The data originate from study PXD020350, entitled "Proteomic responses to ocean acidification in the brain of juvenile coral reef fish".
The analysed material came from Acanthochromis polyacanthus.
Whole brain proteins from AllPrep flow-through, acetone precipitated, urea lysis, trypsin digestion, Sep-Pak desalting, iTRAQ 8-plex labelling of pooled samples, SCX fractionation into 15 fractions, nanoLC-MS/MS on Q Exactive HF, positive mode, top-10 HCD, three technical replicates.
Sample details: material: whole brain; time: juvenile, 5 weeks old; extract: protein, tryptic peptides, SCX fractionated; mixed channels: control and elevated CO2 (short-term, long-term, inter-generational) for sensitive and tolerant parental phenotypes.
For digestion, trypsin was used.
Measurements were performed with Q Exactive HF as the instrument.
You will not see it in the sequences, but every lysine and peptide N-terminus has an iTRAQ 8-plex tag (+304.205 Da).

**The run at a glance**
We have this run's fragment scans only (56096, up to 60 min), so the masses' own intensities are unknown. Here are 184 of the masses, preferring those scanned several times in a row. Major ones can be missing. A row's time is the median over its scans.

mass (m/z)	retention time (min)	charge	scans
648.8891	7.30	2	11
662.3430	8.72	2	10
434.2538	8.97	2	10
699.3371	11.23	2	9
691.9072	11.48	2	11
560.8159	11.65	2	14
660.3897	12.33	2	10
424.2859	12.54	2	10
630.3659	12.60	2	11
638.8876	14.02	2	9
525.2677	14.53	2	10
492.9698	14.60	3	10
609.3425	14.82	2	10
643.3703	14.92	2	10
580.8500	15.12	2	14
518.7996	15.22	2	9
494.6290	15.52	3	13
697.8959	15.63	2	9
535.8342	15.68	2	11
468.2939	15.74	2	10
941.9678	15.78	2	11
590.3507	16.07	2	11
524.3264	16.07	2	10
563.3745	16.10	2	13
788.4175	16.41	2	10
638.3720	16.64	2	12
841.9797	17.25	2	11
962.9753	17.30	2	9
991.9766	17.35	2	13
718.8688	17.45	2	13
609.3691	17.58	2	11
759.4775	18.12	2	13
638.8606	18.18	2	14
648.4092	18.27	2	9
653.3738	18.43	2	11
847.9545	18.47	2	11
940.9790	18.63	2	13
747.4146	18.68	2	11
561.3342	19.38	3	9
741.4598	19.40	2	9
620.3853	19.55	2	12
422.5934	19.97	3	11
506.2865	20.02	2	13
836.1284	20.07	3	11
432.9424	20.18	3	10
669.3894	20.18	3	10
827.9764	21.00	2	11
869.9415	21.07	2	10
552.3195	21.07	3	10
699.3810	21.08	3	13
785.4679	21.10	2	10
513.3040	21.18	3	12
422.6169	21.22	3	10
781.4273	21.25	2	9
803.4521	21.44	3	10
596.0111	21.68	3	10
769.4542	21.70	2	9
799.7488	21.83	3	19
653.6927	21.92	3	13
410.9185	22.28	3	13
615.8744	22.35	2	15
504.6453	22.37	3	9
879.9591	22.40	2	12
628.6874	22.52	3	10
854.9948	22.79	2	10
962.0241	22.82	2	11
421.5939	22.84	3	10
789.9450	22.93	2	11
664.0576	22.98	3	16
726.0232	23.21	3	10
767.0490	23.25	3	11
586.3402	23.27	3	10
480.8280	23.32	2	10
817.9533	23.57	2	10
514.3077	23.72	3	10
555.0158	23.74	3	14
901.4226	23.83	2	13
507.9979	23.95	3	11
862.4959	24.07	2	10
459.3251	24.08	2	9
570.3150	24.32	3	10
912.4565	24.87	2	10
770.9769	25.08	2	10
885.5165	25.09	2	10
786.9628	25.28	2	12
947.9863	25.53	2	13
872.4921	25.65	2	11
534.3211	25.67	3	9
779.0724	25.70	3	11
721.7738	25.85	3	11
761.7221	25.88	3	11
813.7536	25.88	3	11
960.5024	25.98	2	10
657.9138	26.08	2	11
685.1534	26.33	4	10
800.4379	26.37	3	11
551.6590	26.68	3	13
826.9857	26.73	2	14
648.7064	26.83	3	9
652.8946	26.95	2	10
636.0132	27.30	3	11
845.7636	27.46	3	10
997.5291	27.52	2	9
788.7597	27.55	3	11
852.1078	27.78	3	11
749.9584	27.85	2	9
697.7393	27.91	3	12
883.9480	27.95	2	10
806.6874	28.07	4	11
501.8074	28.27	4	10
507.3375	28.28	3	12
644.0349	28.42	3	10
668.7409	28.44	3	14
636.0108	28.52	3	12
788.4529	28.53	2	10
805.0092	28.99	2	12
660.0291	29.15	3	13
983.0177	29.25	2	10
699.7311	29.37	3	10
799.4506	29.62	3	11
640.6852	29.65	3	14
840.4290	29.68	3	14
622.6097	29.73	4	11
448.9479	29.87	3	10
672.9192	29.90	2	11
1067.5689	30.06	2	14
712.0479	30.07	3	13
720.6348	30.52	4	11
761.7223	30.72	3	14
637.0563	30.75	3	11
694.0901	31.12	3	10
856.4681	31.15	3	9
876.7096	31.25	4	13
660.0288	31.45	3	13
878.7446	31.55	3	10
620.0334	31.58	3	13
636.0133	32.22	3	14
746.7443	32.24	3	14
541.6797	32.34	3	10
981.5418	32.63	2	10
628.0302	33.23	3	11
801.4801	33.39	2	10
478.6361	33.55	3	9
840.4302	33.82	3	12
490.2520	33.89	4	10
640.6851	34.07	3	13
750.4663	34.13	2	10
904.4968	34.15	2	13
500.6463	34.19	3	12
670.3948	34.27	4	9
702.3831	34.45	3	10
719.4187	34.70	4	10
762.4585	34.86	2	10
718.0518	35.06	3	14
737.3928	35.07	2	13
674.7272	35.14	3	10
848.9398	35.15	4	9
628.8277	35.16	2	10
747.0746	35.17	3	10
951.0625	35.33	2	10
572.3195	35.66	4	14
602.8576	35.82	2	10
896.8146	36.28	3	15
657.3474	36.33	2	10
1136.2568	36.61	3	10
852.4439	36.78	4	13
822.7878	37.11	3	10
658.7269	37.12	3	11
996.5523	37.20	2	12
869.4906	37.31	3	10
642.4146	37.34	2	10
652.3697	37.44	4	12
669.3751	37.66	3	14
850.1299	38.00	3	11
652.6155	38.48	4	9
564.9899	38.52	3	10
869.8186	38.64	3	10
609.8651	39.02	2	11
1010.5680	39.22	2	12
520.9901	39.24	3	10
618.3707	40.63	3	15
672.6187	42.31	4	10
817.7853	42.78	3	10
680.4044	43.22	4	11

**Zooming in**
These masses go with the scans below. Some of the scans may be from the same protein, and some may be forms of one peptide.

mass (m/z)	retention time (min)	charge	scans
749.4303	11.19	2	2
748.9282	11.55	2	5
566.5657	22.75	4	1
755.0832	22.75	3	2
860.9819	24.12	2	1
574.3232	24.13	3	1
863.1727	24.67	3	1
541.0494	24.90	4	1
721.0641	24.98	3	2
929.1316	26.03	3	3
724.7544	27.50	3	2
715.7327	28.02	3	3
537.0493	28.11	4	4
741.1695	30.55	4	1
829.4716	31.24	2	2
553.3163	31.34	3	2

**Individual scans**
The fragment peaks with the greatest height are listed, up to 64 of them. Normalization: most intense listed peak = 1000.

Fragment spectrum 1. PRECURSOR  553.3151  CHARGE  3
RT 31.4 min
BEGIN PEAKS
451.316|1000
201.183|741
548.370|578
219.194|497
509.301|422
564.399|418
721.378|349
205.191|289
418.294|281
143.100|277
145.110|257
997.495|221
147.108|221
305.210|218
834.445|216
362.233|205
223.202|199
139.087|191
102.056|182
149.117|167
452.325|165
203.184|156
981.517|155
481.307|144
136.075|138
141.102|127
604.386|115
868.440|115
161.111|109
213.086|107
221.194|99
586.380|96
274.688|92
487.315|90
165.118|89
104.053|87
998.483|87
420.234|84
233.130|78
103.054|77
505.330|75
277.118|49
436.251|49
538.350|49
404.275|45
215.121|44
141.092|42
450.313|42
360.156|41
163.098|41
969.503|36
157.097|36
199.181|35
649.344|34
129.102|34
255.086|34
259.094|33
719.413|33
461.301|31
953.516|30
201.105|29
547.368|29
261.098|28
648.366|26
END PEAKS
Proposed peptide: GFPDFELPK
How sure: confident
Assigned peaks: 102.056 (imm E), 274.688 (y2(2+)), 305.210 (intact tag), 360.156 (internal FPD), 362.233 (b1), 451.316 (y1), 481.307 (a2), 509.301 (b2), 548.370 (y2), 721.378 (b4), 868.440 (b5), 997.495 (b6)

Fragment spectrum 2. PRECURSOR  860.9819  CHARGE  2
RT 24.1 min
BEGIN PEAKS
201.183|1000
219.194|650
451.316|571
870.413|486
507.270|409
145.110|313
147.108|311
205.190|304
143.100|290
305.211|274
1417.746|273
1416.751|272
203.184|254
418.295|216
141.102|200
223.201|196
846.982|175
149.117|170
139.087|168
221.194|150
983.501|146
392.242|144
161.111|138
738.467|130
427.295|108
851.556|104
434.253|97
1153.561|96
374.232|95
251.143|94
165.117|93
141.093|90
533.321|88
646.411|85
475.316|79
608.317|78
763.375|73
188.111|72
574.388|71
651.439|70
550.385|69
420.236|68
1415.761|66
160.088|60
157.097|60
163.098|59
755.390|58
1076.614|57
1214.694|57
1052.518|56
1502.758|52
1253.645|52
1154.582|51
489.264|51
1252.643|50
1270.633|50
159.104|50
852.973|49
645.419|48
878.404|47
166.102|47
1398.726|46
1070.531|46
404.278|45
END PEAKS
Proposed peptide: SDTFDISTVK
How sure: confident
Assigned peaks: 305.211 (intact tag), 392.242 (b1), 451.316 (y1), 489.264 (b2-H2O), 507.270 (b2), 550.385 (y2), 608.317 (b3), 651.439 (y3), 738.467 (y4), 755.390 (b4), 851.556 (y5), 870.413 (b5), 983.501 (b6), 1052.518 (b7-H2O), 1070.531 (b7), 1153.561 (b8-H2O), 1214.694 (y8), 1252.643 (b9-H2O), 1253.645 (b9-H2O iso1), 1270.633 (b9)

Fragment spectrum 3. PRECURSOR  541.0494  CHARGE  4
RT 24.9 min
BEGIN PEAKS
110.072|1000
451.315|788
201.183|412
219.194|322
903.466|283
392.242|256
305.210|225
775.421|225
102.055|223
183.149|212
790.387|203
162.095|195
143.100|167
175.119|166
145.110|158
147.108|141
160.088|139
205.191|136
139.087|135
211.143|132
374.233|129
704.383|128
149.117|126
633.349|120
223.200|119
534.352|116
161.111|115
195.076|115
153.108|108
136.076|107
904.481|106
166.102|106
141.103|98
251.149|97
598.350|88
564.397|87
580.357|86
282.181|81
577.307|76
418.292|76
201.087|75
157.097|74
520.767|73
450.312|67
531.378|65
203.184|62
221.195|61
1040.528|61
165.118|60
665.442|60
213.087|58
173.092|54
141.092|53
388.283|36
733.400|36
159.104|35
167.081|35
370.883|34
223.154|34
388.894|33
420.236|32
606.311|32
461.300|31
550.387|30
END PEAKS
Proposed peptide: SPADDLHLPIAEM(+15.99)K
How sure: confident
Assigned peaks: 102.055 (imm E), 110.072 (imm H), 282.181 (internal PIA), 305.210 (intact tag), 392.242 (b1), 420.236 (y8(3+)), 451.315 (y1), 461.300 (a2), 520.767 (b7(2+)), 534.352 (y2-CH4SO), 577.307 (b8(2+)), 598.350 (y2), 790.387 (b5), 903.466 (b6), 1040.528 (b7)

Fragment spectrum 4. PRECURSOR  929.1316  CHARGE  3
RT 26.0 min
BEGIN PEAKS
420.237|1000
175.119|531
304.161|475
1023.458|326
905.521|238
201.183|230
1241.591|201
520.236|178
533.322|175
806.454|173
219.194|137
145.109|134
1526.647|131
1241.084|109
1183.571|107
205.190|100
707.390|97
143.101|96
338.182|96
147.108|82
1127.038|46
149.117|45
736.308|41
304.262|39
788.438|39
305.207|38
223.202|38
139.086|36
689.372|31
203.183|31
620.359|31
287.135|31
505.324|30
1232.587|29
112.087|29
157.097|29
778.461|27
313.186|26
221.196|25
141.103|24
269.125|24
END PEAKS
Proposed peptide: DISSVVPTRPFGSDSVTSESEER
How sure: confident
Assigned peaks: 112.087 (imm R-NH3), 175.119 (y1), 287.135 (y2-NH3), 304.161 (y2), 420.237 (b1), 505.324 (a2), 520.236 (y4), 533.322 (b2), 620.359 (b3), 689.372 (b4-H2O), 707.390 (b4), 736.308 (y6), 778.461 (a5), 788.438 (b5-H2O), 806.454 (b5), 905.521 (b6), 1023.458 (y9), 1127.038 (y21(2+)), 1183.571 (y22(2+)), 1526.647 (y14)

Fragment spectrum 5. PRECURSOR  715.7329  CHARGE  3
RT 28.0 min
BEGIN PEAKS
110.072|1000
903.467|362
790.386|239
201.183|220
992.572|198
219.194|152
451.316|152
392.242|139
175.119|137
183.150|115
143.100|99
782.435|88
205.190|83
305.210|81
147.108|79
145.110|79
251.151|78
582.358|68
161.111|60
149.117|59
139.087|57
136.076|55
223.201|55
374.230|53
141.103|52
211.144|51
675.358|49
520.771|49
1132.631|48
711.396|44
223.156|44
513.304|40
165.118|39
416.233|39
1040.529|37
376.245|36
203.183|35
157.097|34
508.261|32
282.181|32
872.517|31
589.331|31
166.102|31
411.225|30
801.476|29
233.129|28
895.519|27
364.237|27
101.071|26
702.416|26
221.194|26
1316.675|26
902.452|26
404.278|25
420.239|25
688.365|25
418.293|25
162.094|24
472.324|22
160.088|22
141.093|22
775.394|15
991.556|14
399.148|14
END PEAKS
Relative to scan 3, the neutral mass is about 15.99 Da lighter. The peaks in common include that scan's b1, b5, b6, b7, b7(2+) and y1. Shifted by that mass: scan 3's y2 to 582.358.
Proposed peptide: SPADDLHLPIAEMK
How sure: confident
Assigned peaks: 110.072 (imm H), 183.150 (internal LP-CO), 211.144 (internal LP), 223.156 (internal LH-CO), 251.151 (internal LH), 282.181 (internal PIA), 305.210 (intact tag), 392.242 (b1), 399.148 (internal PADD), 411.225 (internal PIAE), 451.316 (y1), 520.771 (b7(2+)), 582.358 (y2), 675.358 (b4), 711.396 (y3), 782.435 (y4), 790.386 (b5), 895.519 (y5), 903.467 (b6), 992.572 (y6), 1040.529 (b7)

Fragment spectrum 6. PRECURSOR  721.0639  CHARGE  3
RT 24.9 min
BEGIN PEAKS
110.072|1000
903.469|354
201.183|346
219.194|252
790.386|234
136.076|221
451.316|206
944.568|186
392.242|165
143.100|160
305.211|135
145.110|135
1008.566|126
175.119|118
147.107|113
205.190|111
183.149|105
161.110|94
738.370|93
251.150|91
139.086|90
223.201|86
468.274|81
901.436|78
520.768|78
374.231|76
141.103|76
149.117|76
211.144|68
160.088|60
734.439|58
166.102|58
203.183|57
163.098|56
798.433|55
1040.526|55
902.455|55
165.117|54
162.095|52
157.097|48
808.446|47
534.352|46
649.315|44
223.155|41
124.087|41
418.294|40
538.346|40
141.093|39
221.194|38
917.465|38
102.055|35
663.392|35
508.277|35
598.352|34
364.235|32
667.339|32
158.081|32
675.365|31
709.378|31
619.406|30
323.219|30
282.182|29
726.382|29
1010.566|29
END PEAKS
The same neutral mass as scan 3, in a different charge state and at about the same time. Shared peaks include that scan's b1, b5, b6, b7, b7(2+), y1 and y2.
Proposed peptide: SPADDLHLPIAEM(+15.99)K
How sure: confident
Assigned peaks: 102.055 (imm E), 110.072 (imm H), 282.182 (internal PIA), 305.211 (intact tag), 364.235 (internal LHL), 392.242 (b1), 451.316 (y1), 520.768 (b7(2+)), 534.352 (y2-CH4SO), 598.352 (y2), 663.392 (y3-CH4SO), 675.365 (b4), 709.378 (y3-H2O), 790.386 (b5), 798.433 (y4), 903.469 (b6), 944.568 (y6-CH4SO), 1008.566 (y6), 1040.526 (b7)

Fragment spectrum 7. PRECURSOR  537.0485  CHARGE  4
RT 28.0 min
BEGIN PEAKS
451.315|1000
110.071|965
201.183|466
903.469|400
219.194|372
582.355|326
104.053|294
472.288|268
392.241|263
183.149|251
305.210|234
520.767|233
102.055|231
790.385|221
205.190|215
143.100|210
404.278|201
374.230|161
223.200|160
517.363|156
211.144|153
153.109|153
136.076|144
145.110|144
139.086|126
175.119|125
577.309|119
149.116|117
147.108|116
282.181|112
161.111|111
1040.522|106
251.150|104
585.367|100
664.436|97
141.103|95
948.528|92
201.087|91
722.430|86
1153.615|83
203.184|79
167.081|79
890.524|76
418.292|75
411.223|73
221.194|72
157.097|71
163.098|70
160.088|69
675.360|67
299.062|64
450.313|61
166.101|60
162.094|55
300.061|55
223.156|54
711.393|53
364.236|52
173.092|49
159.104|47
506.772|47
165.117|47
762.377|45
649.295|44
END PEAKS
Same neutral mass as scan 5, in a different charge state and at about the same time. Shared peaks include that scan's b4, b5, b6, b7, b7(2+), y1, y2 and y3.
Proposed peptide: SPADDLHLPIAEMK
How sure: confident
Assigned peaks: 102.055 (imm E), 104.053 (imm M), 110.071 (imm H), 282.181 (internal PIA), 305.210 (intact tag), 392.241 (b1), 411.223 (internal PIAE), 451.315 (y1), 520.767 (b7(2+)), 577.309 (b8(2+)), 582.355 (y2), 649.295 (internal PADDLH), 675.360 (b4), 711.393 (y3), 790.385 (b5), 903.469 (b6), 1040.522 (b7), 1153.615 (b8)

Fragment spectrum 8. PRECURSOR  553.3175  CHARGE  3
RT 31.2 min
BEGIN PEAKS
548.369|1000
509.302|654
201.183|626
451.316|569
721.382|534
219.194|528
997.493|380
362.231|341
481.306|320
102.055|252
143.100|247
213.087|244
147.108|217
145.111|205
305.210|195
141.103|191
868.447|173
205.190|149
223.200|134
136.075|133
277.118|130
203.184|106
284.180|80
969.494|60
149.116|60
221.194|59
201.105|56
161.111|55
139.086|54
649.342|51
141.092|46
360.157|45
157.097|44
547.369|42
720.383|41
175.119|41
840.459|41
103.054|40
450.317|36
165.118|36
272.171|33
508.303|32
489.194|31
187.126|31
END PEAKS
Same precursor as scan 1 and at about the same time. The peaks in common include that scan's b1, b2, b4, b5, b6, y1 and y2.
Proposed peptide: GFPDFELPK
How sure: confident
Assigned peaks: 102.055 (imm E), 213.087 (internal PD), 277.118 (internal FE), 305.210 (intact tag), 360.157 (internal FPD), 362.231 (b1), 451.316 (y1), 481.306 (a2), 489.194 (internal PDFE), 509.302 (b2), 548.369 (y2), 721.382 (b4), 840.459 (a5), 868.447 (b5), 969.494 (a6), 997.493 (b6)

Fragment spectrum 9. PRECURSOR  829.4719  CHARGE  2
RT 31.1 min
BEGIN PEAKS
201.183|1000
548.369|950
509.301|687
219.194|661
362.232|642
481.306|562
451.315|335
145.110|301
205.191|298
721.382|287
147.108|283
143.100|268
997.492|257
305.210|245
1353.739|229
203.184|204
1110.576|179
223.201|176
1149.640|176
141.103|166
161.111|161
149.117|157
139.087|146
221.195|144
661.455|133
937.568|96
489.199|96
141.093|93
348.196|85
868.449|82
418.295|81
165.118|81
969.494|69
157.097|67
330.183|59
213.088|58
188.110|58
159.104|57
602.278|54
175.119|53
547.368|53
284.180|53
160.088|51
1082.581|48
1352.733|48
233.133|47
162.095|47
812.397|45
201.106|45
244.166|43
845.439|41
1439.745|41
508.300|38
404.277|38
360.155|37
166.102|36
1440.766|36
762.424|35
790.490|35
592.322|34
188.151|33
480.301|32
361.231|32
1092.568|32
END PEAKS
The same neutral mass as scan 8, at another charge and at about the same time. The peaks in common include scan 8's b1, b2, b4, b5, b6, y1 and y2.
Proposed peptide: GFPDFELPK
How sure: confident
Assigned peaks: 213.088 (internal PD), 305.210 (intact tag), 360.155 (internal FPD), 362.232 (b1), 451.315 (y1), 481.306 (a2), 489.199 (internal PDFE), 509.301 (b2), 548.369 (y2), 602.278 (internal PDFEL), 661.455 (y3), 721.382 (b4), 790.490 (y4), 868.449 (b5), 937.568 (y5), 969.494 (a6), 997.492 (b6), 1082.581 (a7), 1092.568 (b7-H2O), 1110.576 (b7), 1149.640 (y7)

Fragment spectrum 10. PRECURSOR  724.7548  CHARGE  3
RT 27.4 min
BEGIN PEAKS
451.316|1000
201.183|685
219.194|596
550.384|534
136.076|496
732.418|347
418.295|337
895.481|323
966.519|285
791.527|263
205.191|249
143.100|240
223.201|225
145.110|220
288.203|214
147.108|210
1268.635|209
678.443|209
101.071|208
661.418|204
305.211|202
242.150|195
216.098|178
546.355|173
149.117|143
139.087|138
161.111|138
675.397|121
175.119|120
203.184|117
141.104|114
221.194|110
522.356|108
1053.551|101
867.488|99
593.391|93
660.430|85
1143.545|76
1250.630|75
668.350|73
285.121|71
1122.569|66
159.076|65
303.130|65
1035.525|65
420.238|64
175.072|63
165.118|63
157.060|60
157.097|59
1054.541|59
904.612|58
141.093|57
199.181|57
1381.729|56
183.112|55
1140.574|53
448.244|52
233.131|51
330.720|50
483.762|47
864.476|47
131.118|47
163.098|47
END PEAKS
Proposed peptide: LQEGYASSQILQVK
How sure: confident
Assigned peaks: 101.071 (imm Q), 136.076 (imm Y), 157.060 (internal SS-H2O), 159.076 (internal AS), 175.072 (internal SS), 216.098 (internal SQ), 242.150 (internal QI), 285.121 (internal SSQ-H2O), 303.130 (internal SSQ), 305.211 (intact tag), 418.295 (b1), 451.316 (y1), 546.355 (b2), 550.384 (y2), 660.430 (y3-H2O), 661.418 (y3-NH3), 675.397 (b3), 678.443 (y3), 732.418 (b4), 791.527 (y4), 867.488 (a5), 895.481 (b5), 904.612 (y5), 966.519 (b6), 1053.551 (b7), 1122.569 (b8-H2O), 1140.574 (b8), 1250.630 (b9-H2O), 1268.635 (b9), 1381.729 (b10)

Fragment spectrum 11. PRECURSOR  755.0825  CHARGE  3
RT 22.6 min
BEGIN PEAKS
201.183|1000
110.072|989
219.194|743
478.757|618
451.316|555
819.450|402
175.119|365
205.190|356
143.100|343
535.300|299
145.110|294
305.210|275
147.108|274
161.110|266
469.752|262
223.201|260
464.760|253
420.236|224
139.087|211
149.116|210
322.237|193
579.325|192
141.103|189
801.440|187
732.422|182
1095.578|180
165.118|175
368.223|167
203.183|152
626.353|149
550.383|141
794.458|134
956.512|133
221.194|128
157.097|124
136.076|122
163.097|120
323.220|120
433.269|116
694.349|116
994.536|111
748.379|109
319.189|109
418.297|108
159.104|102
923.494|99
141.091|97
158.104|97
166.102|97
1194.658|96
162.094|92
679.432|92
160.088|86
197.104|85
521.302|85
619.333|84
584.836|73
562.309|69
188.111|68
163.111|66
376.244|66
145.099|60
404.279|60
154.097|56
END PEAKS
Proposed peptide: QEGLSHLVTAEDEVK
How sure: confident
Assigned peaks: 110.072 (imm H), 305.210 (intact tag), 433.269 (b1), 451.316 (y1), 469.752 (b6-H2O(2+)), 478.757 (b6(2+)), 535.300 (b7(2+)), 550.383 (y2), 562.309 (b2), 584.836 (b8(2+)), 619.333 (b3), 626.353 (b9-H2O(2+)), 679.432 (y3), 732.422 (b4), 794.458 (y4), 801.440 (b5-H2O), 819.450 (b5), 923.494 (y5), 956.512 (b6), 994.536 (y6), 1095.578 (y7), 1194.658 (y8)

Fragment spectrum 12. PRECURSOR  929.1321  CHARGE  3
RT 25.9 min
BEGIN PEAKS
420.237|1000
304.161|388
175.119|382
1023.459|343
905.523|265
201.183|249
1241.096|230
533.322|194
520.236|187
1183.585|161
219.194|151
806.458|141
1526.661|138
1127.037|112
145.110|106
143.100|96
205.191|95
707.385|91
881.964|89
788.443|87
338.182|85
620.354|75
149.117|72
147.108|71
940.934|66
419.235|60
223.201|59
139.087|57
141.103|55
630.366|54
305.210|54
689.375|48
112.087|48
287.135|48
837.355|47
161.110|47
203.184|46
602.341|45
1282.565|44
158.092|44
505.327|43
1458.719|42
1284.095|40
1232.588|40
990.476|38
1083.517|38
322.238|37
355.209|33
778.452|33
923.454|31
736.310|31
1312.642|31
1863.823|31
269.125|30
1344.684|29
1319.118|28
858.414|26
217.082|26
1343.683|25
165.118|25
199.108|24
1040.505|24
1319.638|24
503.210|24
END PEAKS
The same precursor as scan 4 and at about the same time. Shared peaks include that scan's y1, y2, y4, y6, y9, y14, y21(2+) and y22(2+).
Proposed peptide: DISSVVPTRPFGSDSVTSESEER
How sure: confident
Assigned peaks: 112.087 (imm R-NH3), 158.092 (y1-NH3), 175.119 (y1), 199.108 (internal PT), 217.082 (internal SE), 287.135 (y2-NH3), 304.161 (y2), 305.210 (intact tag), 355.209 (internal PTR), 420.237 (b1), 503.210 (y4-NH3), 505.327 (a2), 520.236 (y4), 533.322 (b2), 602.341 (b3-H2O), 620.354 (b3), 630.366 (b9(2+)), 689.375 (b4-H2O), 707.385 (b4), 736.310 (y6), 788.443 (b5-H2O), 806.458 (b5), 837.355 (y7), 881.964 (b14(2+)), 905.523 (b6), 923.454 (p-NH3(3+)), 940.934 (y17(2+)), 990.476 (y18(2+)), 1023.459 (y9), 1083.517 (y20(2+)), 1127.037 (y21(2+)), 1183.585 (y22(2+)), 1526.661 (y14), 1863.823 (y17-NH3)

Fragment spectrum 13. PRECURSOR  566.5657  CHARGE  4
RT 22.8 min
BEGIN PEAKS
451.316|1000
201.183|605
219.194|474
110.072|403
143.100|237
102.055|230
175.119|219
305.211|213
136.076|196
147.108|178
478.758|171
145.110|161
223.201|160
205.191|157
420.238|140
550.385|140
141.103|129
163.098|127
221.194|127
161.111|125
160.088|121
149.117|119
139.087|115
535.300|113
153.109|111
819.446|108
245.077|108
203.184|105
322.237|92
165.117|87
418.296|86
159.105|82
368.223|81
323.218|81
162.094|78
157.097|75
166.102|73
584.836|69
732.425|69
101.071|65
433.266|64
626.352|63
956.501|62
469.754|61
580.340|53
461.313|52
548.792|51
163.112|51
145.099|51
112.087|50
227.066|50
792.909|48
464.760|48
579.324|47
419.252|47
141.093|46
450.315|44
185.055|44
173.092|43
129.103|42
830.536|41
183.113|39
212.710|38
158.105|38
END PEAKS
The same neutral mass as scan 11, at another charge and at about the same time. Recurring here: scan 11's b4, b5, b6, b6(2+), b7(2+), b8(2+), y1 and y2.
Proposed peptide: QEGLSHLVTAEDEVK
How sure: confident
Assigned peaks: 101.071 (imm Q), 102.055 (imm E), 110.072 (imm H), 305.211 (intact tag), 433.266 (b1), 451.316 (y1), 469.754 (b6-H2O(2+)), 478.758 (b6(2+)), 535.300 (b7(2+)), 550.385 (y2), 584.836 (b8(2+)), 626.352 (b9-H2O(2+)), 732.425 (b4), 792.909 (b12(2+)), 819.446 (b5), 956.501 (b6)

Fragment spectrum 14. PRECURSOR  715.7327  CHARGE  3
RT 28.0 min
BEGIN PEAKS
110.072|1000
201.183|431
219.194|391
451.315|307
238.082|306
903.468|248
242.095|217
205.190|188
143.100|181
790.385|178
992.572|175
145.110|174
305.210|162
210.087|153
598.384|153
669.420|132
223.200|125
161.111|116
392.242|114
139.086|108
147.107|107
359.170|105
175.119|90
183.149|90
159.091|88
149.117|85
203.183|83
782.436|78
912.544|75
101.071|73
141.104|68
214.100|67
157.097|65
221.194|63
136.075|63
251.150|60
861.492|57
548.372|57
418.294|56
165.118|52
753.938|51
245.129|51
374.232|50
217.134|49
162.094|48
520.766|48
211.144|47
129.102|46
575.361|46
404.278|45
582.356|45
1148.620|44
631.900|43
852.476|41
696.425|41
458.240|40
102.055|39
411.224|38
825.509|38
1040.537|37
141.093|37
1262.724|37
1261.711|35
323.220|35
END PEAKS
Same precursor as scan 5 and at about the same time. Recurring here: scan 5's b1, b5, b6, b7(2+), y1, y2, y4 and y6.
Proposed peptide: SPADDLHLPIAEMK
How sure: confident
Assigned peaks: 102.055 (imm E), 110.072 (imm H), 305.210 (intact tag), 392.242 (b1), 411.224 (internal PIAE), 451.315 (y1), 520.766 (b7(2+)), 582.356 (y2), 782.436 (y4), 790.385 (b5), 903.468 (b6), 992.572 (y6)

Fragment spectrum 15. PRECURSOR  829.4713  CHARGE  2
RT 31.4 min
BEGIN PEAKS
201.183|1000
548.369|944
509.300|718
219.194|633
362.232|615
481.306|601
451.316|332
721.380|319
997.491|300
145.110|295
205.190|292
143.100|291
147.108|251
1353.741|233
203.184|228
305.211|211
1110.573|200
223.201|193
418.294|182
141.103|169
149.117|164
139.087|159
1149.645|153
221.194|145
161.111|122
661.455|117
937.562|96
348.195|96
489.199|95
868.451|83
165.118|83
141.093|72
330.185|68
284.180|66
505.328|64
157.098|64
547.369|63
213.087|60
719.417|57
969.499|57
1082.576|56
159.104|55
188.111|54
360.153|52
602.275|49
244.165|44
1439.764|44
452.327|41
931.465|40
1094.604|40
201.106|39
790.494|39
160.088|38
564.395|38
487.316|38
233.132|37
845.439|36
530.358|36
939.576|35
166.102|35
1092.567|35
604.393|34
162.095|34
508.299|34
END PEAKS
Same precursor as scan 9 and at about the same time. The peaks in common include that scan's b6, b7, y1, y2, y3, y4, y5 and y7.
Proposed peptide: GFPDFELPK
How sure: confident
Assigned peaks: 213.087 (internal PD), 305.211 (intact tag), 360.153 (internal FPD), 362.232 (b1), 451.316 (y1), 481.306 (a2), 489.199 (internal PDFE), 509.300 (b2), 530.358 (y2-H2O), 548.369 (y2), 602.275 (internal PDFEL), 661.455 (y3), 721.380 (b4), 790.494 (y4), 868.451 (b5), 937.562 (y5), 969.499 (a6), 997.491 (b6), 1082.576 (a7), 1092.567 (b7-H2O), 1110.573 (b7), 1149.645 (y7)

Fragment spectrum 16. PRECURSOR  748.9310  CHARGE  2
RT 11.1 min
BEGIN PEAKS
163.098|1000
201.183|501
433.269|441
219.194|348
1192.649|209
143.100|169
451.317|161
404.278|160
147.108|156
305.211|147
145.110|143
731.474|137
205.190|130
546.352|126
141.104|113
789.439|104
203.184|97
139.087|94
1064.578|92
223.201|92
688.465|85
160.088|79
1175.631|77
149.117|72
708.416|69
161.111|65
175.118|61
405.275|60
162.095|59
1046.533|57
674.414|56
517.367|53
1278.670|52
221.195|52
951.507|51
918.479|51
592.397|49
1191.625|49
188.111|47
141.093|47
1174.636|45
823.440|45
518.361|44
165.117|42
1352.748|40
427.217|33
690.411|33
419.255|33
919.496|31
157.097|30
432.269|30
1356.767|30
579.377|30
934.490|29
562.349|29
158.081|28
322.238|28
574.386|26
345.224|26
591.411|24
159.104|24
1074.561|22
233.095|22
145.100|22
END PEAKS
Proposed peptide: QIQDEQK
How sure: confident
Assigned peaks: 305.211 (intact tag), 405.275 (a1), 433.269 (b1), 451.317 (y1), 518.361 (a2), 546.352 (b2), 562.349 (y2-NH3), 579.377 (y2), 674.414 (b3), 690.411 (y3-H2O), 708.416 (y3), 789.439 (b4), 823.440 (y4), 918.479 (b5), 934.490 (y5-NH3), 951.507 (y5), 1046.533 (b6), 1064.578 (y6)

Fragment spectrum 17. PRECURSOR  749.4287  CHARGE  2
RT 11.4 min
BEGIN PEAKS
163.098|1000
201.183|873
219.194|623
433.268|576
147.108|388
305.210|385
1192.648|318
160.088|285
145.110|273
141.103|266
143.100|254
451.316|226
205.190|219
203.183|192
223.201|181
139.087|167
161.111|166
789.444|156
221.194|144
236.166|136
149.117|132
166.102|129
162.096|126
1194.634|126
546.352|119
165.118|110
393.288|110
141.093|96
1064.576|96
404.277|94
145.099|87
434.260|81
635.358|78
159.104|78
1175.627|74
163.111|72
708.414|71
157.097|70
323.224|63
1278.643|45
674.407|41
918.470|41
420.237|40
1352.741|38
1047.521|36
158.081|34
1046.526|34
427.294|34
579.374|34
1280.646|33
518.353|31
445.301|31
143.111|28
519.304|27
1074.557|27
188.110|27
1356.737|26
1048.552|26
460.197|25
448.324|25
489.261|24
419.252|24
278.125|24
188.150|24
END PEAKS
Proposed peptide: QIQDEQK via the M+1 peak
How sure: confident
Assigned peaks: 305.210 (intact tag), 433.268 (b1), 451.316 (y1), 518.353 (a2), 546.352 (b2), 579.374 (y2), 674.407 (b3), 708.414 (y3), 789.444 (b4), 918.470 (b5), 1046.526 (b6), 1047.521 (b6 iso1), 1064.576 (y6)

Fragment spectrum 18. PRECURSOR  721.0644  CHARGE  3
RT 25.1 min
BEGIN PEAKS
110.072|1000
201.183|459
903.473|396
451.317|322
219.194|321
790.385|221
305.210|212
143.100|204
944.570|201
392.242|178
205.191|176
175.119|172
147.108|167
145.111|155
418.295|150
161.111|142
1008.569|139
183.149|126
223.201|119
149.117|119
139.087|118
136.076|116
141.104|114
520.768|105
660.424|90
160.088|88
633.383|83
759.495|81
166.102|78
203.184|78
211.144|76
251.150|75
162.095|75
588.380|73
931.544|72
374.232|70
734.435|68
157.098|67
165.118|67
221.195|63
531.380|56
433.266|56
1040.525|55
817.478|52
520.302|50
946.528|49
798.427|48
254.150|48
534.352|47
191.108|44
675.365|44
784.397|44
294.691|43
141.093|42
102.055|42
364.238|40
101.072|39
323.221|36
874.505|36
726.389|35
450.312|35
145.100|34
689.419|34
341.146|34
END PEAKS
Same precursor as scan 6 and at about the same time. Recurring here: scan 6's b4, b5, b6, b7, b7(2+), y1, y4 and y6.
Proposed peptide: SPADDLHLPIAEM(+15.99)K
How sure: confident
Assigned peaks: 102.055 (imm E), 110.072 (imm H), 305.210 (intact tag), 392.242 (b1), 451.317 (y1), 520.768 (b7(2+)), 534.352 (y2-CH4SO), 675.365 (b4), 734.435 (y4-CH4SO), 790.385 (b5), 798.427 (y4), 903.473 (b6), 944.570 (y6-CH4SO), 1008.569 (y6), 1040.525 (b7)

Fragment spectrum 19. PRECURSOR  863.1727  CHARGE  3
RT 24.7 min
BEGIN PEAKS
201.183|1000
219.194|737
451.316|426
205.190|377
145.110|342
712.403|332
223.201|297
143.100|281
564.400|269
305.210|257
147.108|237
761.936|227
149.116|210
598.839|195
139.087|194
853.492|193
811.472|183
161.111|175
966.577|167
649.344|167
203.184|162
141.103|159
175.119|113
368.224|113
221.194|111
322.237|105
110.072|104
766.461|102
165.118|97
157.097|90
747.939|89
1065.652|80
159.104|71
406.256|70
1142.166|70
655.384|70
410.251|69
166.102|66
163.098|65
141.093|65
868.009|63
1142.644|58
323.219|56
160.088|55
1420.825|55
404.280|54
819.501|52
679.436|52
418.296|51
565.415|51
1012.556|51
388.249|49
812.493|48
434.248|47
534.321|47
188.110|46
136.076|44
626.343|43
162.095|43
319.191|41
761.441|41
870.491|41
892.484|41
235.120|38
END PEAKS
Proposed peptide: TQDKDLNVVLSSDIK
How sure: confident
Assigned peaks: 305.210 (intact tag), 406.256 (b1), 451.316 (y1), 534.321 (b2), 564.400 (y2), 598.839 (b5(2+)), 649.344 (b3), 655.384 (b6(2+)), 679.436 (y3), 712.403 (b7(2+)), 761.936 (b8(2+)), 766.461 (y4), 811.472 (b9(2+)), 853.492 (y5), 868.009 (b10(2+)), 966.577 (y6), 1012.556 (b13(2+)), 1065.652 (y7)

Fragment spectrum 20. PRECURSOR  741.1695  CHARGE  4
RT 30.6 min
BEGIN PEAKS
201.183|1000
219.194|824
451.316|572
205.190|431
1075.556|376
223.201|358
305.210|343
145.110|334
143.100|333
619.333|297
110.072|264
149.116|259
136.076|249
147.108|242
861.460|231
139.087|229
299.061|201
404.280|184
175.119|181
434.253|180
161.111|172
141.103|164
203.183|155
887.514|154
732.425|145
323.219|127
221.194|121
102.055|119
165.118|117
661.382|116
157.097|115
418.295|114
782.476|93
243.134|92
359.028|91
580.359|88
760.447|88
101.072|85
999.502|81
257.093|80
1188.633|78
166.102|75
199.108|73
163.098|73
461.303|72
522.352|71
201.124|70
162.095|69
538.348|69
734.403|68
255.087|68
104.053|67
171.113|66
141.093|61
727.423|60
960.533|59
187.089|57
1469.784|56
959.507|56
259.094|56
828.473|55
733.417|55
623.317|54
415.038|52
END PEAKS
Proposed peptide: EGQLEVDIPTSLDKTFEK
How sure: confident
Assigned peaks: 101.072 (imm Q), 102.055 (imm E), 305.210 (intact tag), 434.253 (b1), 451.316 (y1), 580.359 (y2), 619.333 (b3), 727.423 (y3), 732.425 (b4), 828.473 (y4), 861.460 (b5), 887.514 (y10(2+)), 960.533 (b6), 1075.556 (b7), 1188.633 (b8)

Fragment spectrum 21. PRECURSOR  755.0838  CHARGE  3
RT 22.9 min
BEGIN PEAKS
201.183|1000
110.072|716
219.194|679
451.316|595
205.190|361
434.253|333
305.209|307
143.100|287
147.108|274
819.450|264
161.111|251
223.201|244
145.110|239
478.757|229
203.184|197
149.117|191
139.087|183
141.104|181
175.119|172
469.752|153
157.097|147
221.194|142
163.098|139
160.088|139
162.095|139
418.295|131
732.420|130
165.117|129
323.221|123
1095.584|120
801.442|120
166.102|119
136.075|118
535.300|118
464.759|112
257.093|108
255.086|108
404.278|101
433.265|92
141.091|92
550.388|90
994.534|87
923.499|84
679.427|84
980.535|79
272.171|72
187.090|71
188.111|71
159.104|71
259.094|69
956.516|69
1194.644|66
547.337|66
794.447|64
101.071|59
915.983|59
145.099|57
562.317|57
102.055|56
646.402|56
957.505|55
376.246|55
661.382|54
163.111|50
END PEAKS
Same precursor as scan 11 and at about the same time. Shared peaks include scan 11's y1, y2, y3, y4, y5, y6, y7 and y8.
Proposed peptide: QEGLSHLVTAEDEVK
How sure: confident
Assigned peaks: 101.071 (imm Q), 102.055 (imm E), 110.072 (imm H), 433.265 (b1), 451.316 (y1), 469.752 (b6-H2O(2+)), 478.757 (b6(2+)), 535.300 (b7(2+)), 550.388 (y2), 562.317 (b2), 679.427 (y3), 732.420 (b4), 794.447 (y4), 801.442 (b5-H2O), 819.450 (b5), 915.983 (y14(2+)), 923.499 (y5), 956.516 (b6), 994.534 (y6), 1095.584 (y7), 1194.644 (y8)

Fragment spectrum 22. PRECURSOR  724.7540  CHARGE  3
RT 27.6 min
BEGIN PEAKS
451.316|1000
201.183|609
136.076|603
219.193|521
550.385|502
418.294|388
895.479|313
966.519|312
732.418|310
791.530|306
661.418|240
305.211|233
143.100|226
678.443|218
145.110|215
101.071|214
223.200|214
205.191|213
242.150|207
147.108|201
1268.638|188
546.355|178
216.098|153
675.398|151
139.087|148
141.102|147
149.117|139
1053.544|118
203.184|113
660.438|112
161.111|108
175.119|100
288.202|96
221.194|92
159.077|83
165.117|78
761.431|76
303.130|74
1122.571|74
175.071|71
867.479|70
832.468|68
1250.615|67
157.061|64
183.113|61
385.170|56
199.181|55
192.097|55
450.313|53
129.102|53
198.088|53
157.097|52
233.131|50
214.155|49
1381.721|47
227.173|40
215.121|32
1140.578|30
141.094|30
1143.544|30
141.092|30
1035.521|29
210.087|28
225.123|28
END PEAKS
Same precursor as scan 10 and at about the same time. The peaks in common include that scan's b7, b8, b9, b10, y1, y2, y3 and y4.
Proposed peptide: LQEGYASSQILQVK
How sure: confident
Assigned peaks: 101.071 (imm Q), 136.076 (imm Y), 157.061 (internal SS-H2O), 159.077 (internal AS), 175.071 (internal SS), 198.088 (internal SQ-H2O), 199.181 (internal IL-CO), 214.155 (internal QI-CO), 216.098 (internal SQ), 227.173 (internal IL), 242.150 (internal QI), 303.130 (internal SSQ), 305.211 (intact tag), 418.294 (b1), 451.316 (y1), 546.355 (b2), 550.385 (y2), 661.418 (y3-NH3), 675.398 (b3), 678.443 (y3), 732.418 (b4), 791.530 (y4), 867.479 (a5), 895.479 (b5), 966.519 (b6), 1053.544 (b7), 1122.571 (b8-H2O), 1140.578 (b8), 1250.615 (b9-H2O), 1268.638 (b9), 1381.721 (b10)

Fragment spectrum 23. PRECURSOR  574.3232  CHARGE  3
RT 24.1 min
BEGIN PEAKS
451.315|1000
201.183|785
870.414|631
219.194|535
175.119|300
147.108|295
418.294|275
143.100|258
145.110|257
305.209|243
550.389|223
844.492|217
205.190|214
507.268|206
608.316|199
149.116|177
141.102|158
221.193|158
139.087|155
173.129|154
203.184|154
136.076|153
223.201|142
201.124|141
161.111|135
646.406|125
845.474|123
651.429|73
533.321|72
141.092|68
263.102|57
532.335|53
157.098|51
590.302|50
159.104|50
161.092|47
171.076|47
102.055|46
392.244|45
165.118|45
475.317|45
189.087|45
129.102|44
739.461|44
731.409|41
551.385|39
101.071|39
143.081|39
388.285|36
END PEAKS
Same neutral mass as scan 2, in a different charge state and at about the same time. Shared peaks include scan 2's b1, b2, b3, b5, y1, y2 and y3.
Proposed peptide: SDTFDISTVK
How sure: confident
Assigned peaks: 305.209 (intact tag), 392.244 (b1), 451.315 (y1), 507.268 (b2), 550.389 (y2), 590.302 (b3-H2O), 608.316 (b3), 651.429 (y3), 870.414 (b5)

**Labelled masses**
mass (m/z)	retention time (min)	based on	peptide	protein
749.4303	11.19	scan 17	QIQDEQK via the M+1 peak	Microtubule-associated protein 1Ab (A0A3Q1EYE7)
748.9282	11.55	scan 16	QIQDEQK	Microtubule-associated protein 1Ab (A0A3Q1EYE7)
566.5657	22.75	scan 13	QEGLSHLVTAEDEVK	Microtubule-associated protein 1Ab (A0A3Q1EYE7)
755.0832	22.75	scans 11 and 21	QEGLSHLVTAEDEVK	Microtubule-associated protein 1Ab (A0A3Q1EYE7)
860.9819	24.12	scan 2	SDTFDISTVK	Microtubule-associated protein 1Ab (A0A3Q1EYE7)
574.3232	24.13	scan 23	SDTFDISTVK	Microtubule-associated protein 1Ab (A0A3Q1EYE7)
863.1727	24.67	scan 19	TQDKDLNVVLSSDIK	Microtubule-associated protein 1Ab (A0A3Q1EYE7)
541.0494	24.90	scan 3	SPADDLHLPIAEM(+15.99)K	Microtubule-associated protein 1Ab (A0A3Q1EYE7)
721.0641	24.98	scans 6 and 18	SPADDLHLPIAEM(+15.99)K	Microtubule-associated protein 1Ab (A0A3Q1EYE7)
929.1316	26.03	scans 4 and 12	DISSVVPTRPFGSDSVTSESEER	Microtubule-associated protein 1Ab (A0A3Q1EYE7)
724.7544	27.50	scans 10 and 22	LQEGYASSQILQVK	Microtubule-associated protein 1Ab (A0A3Q1EYE7)
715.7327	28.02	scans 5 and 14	SPADDLHLPIAEMK	Microtubule-associated protein 1Ab (A0A3Q1EYE7)
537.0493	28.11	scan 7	SPADDLHLPIAEMK	Microtubule-associated protein 1Ab (A0A3Q1EYE7)
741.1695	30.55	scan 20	EGQLEVDIPTSLDKTFEK	Microtubule-associated protein 1Ab (A0A3Q1EYE7)
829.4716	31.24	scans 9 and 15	GFPDFELPK	Microtubule-associated protein 1Ab (A0A3Q1EYE7)
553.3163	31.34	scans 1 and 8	GFPDFELPK	Microtubule-associated protein 1Ab (A0A3Q1EYE7)

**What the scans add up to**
- Scans 1, 2, 3, 4, 5, 6, 7, 8, 9, 10, 11, 12, 13, 14, 15, 16, 17, 18, 19, 20, 21, 22 and 23: 9 peptides of Microtubule-associated protein 1Ab (A0A3Q1EYE7). These scans cover residues 947-960, 994-1007, 1046-1068, 1106-1129, 1147-1164, 1361-1367 and 1412-1436 of its 4070 residues.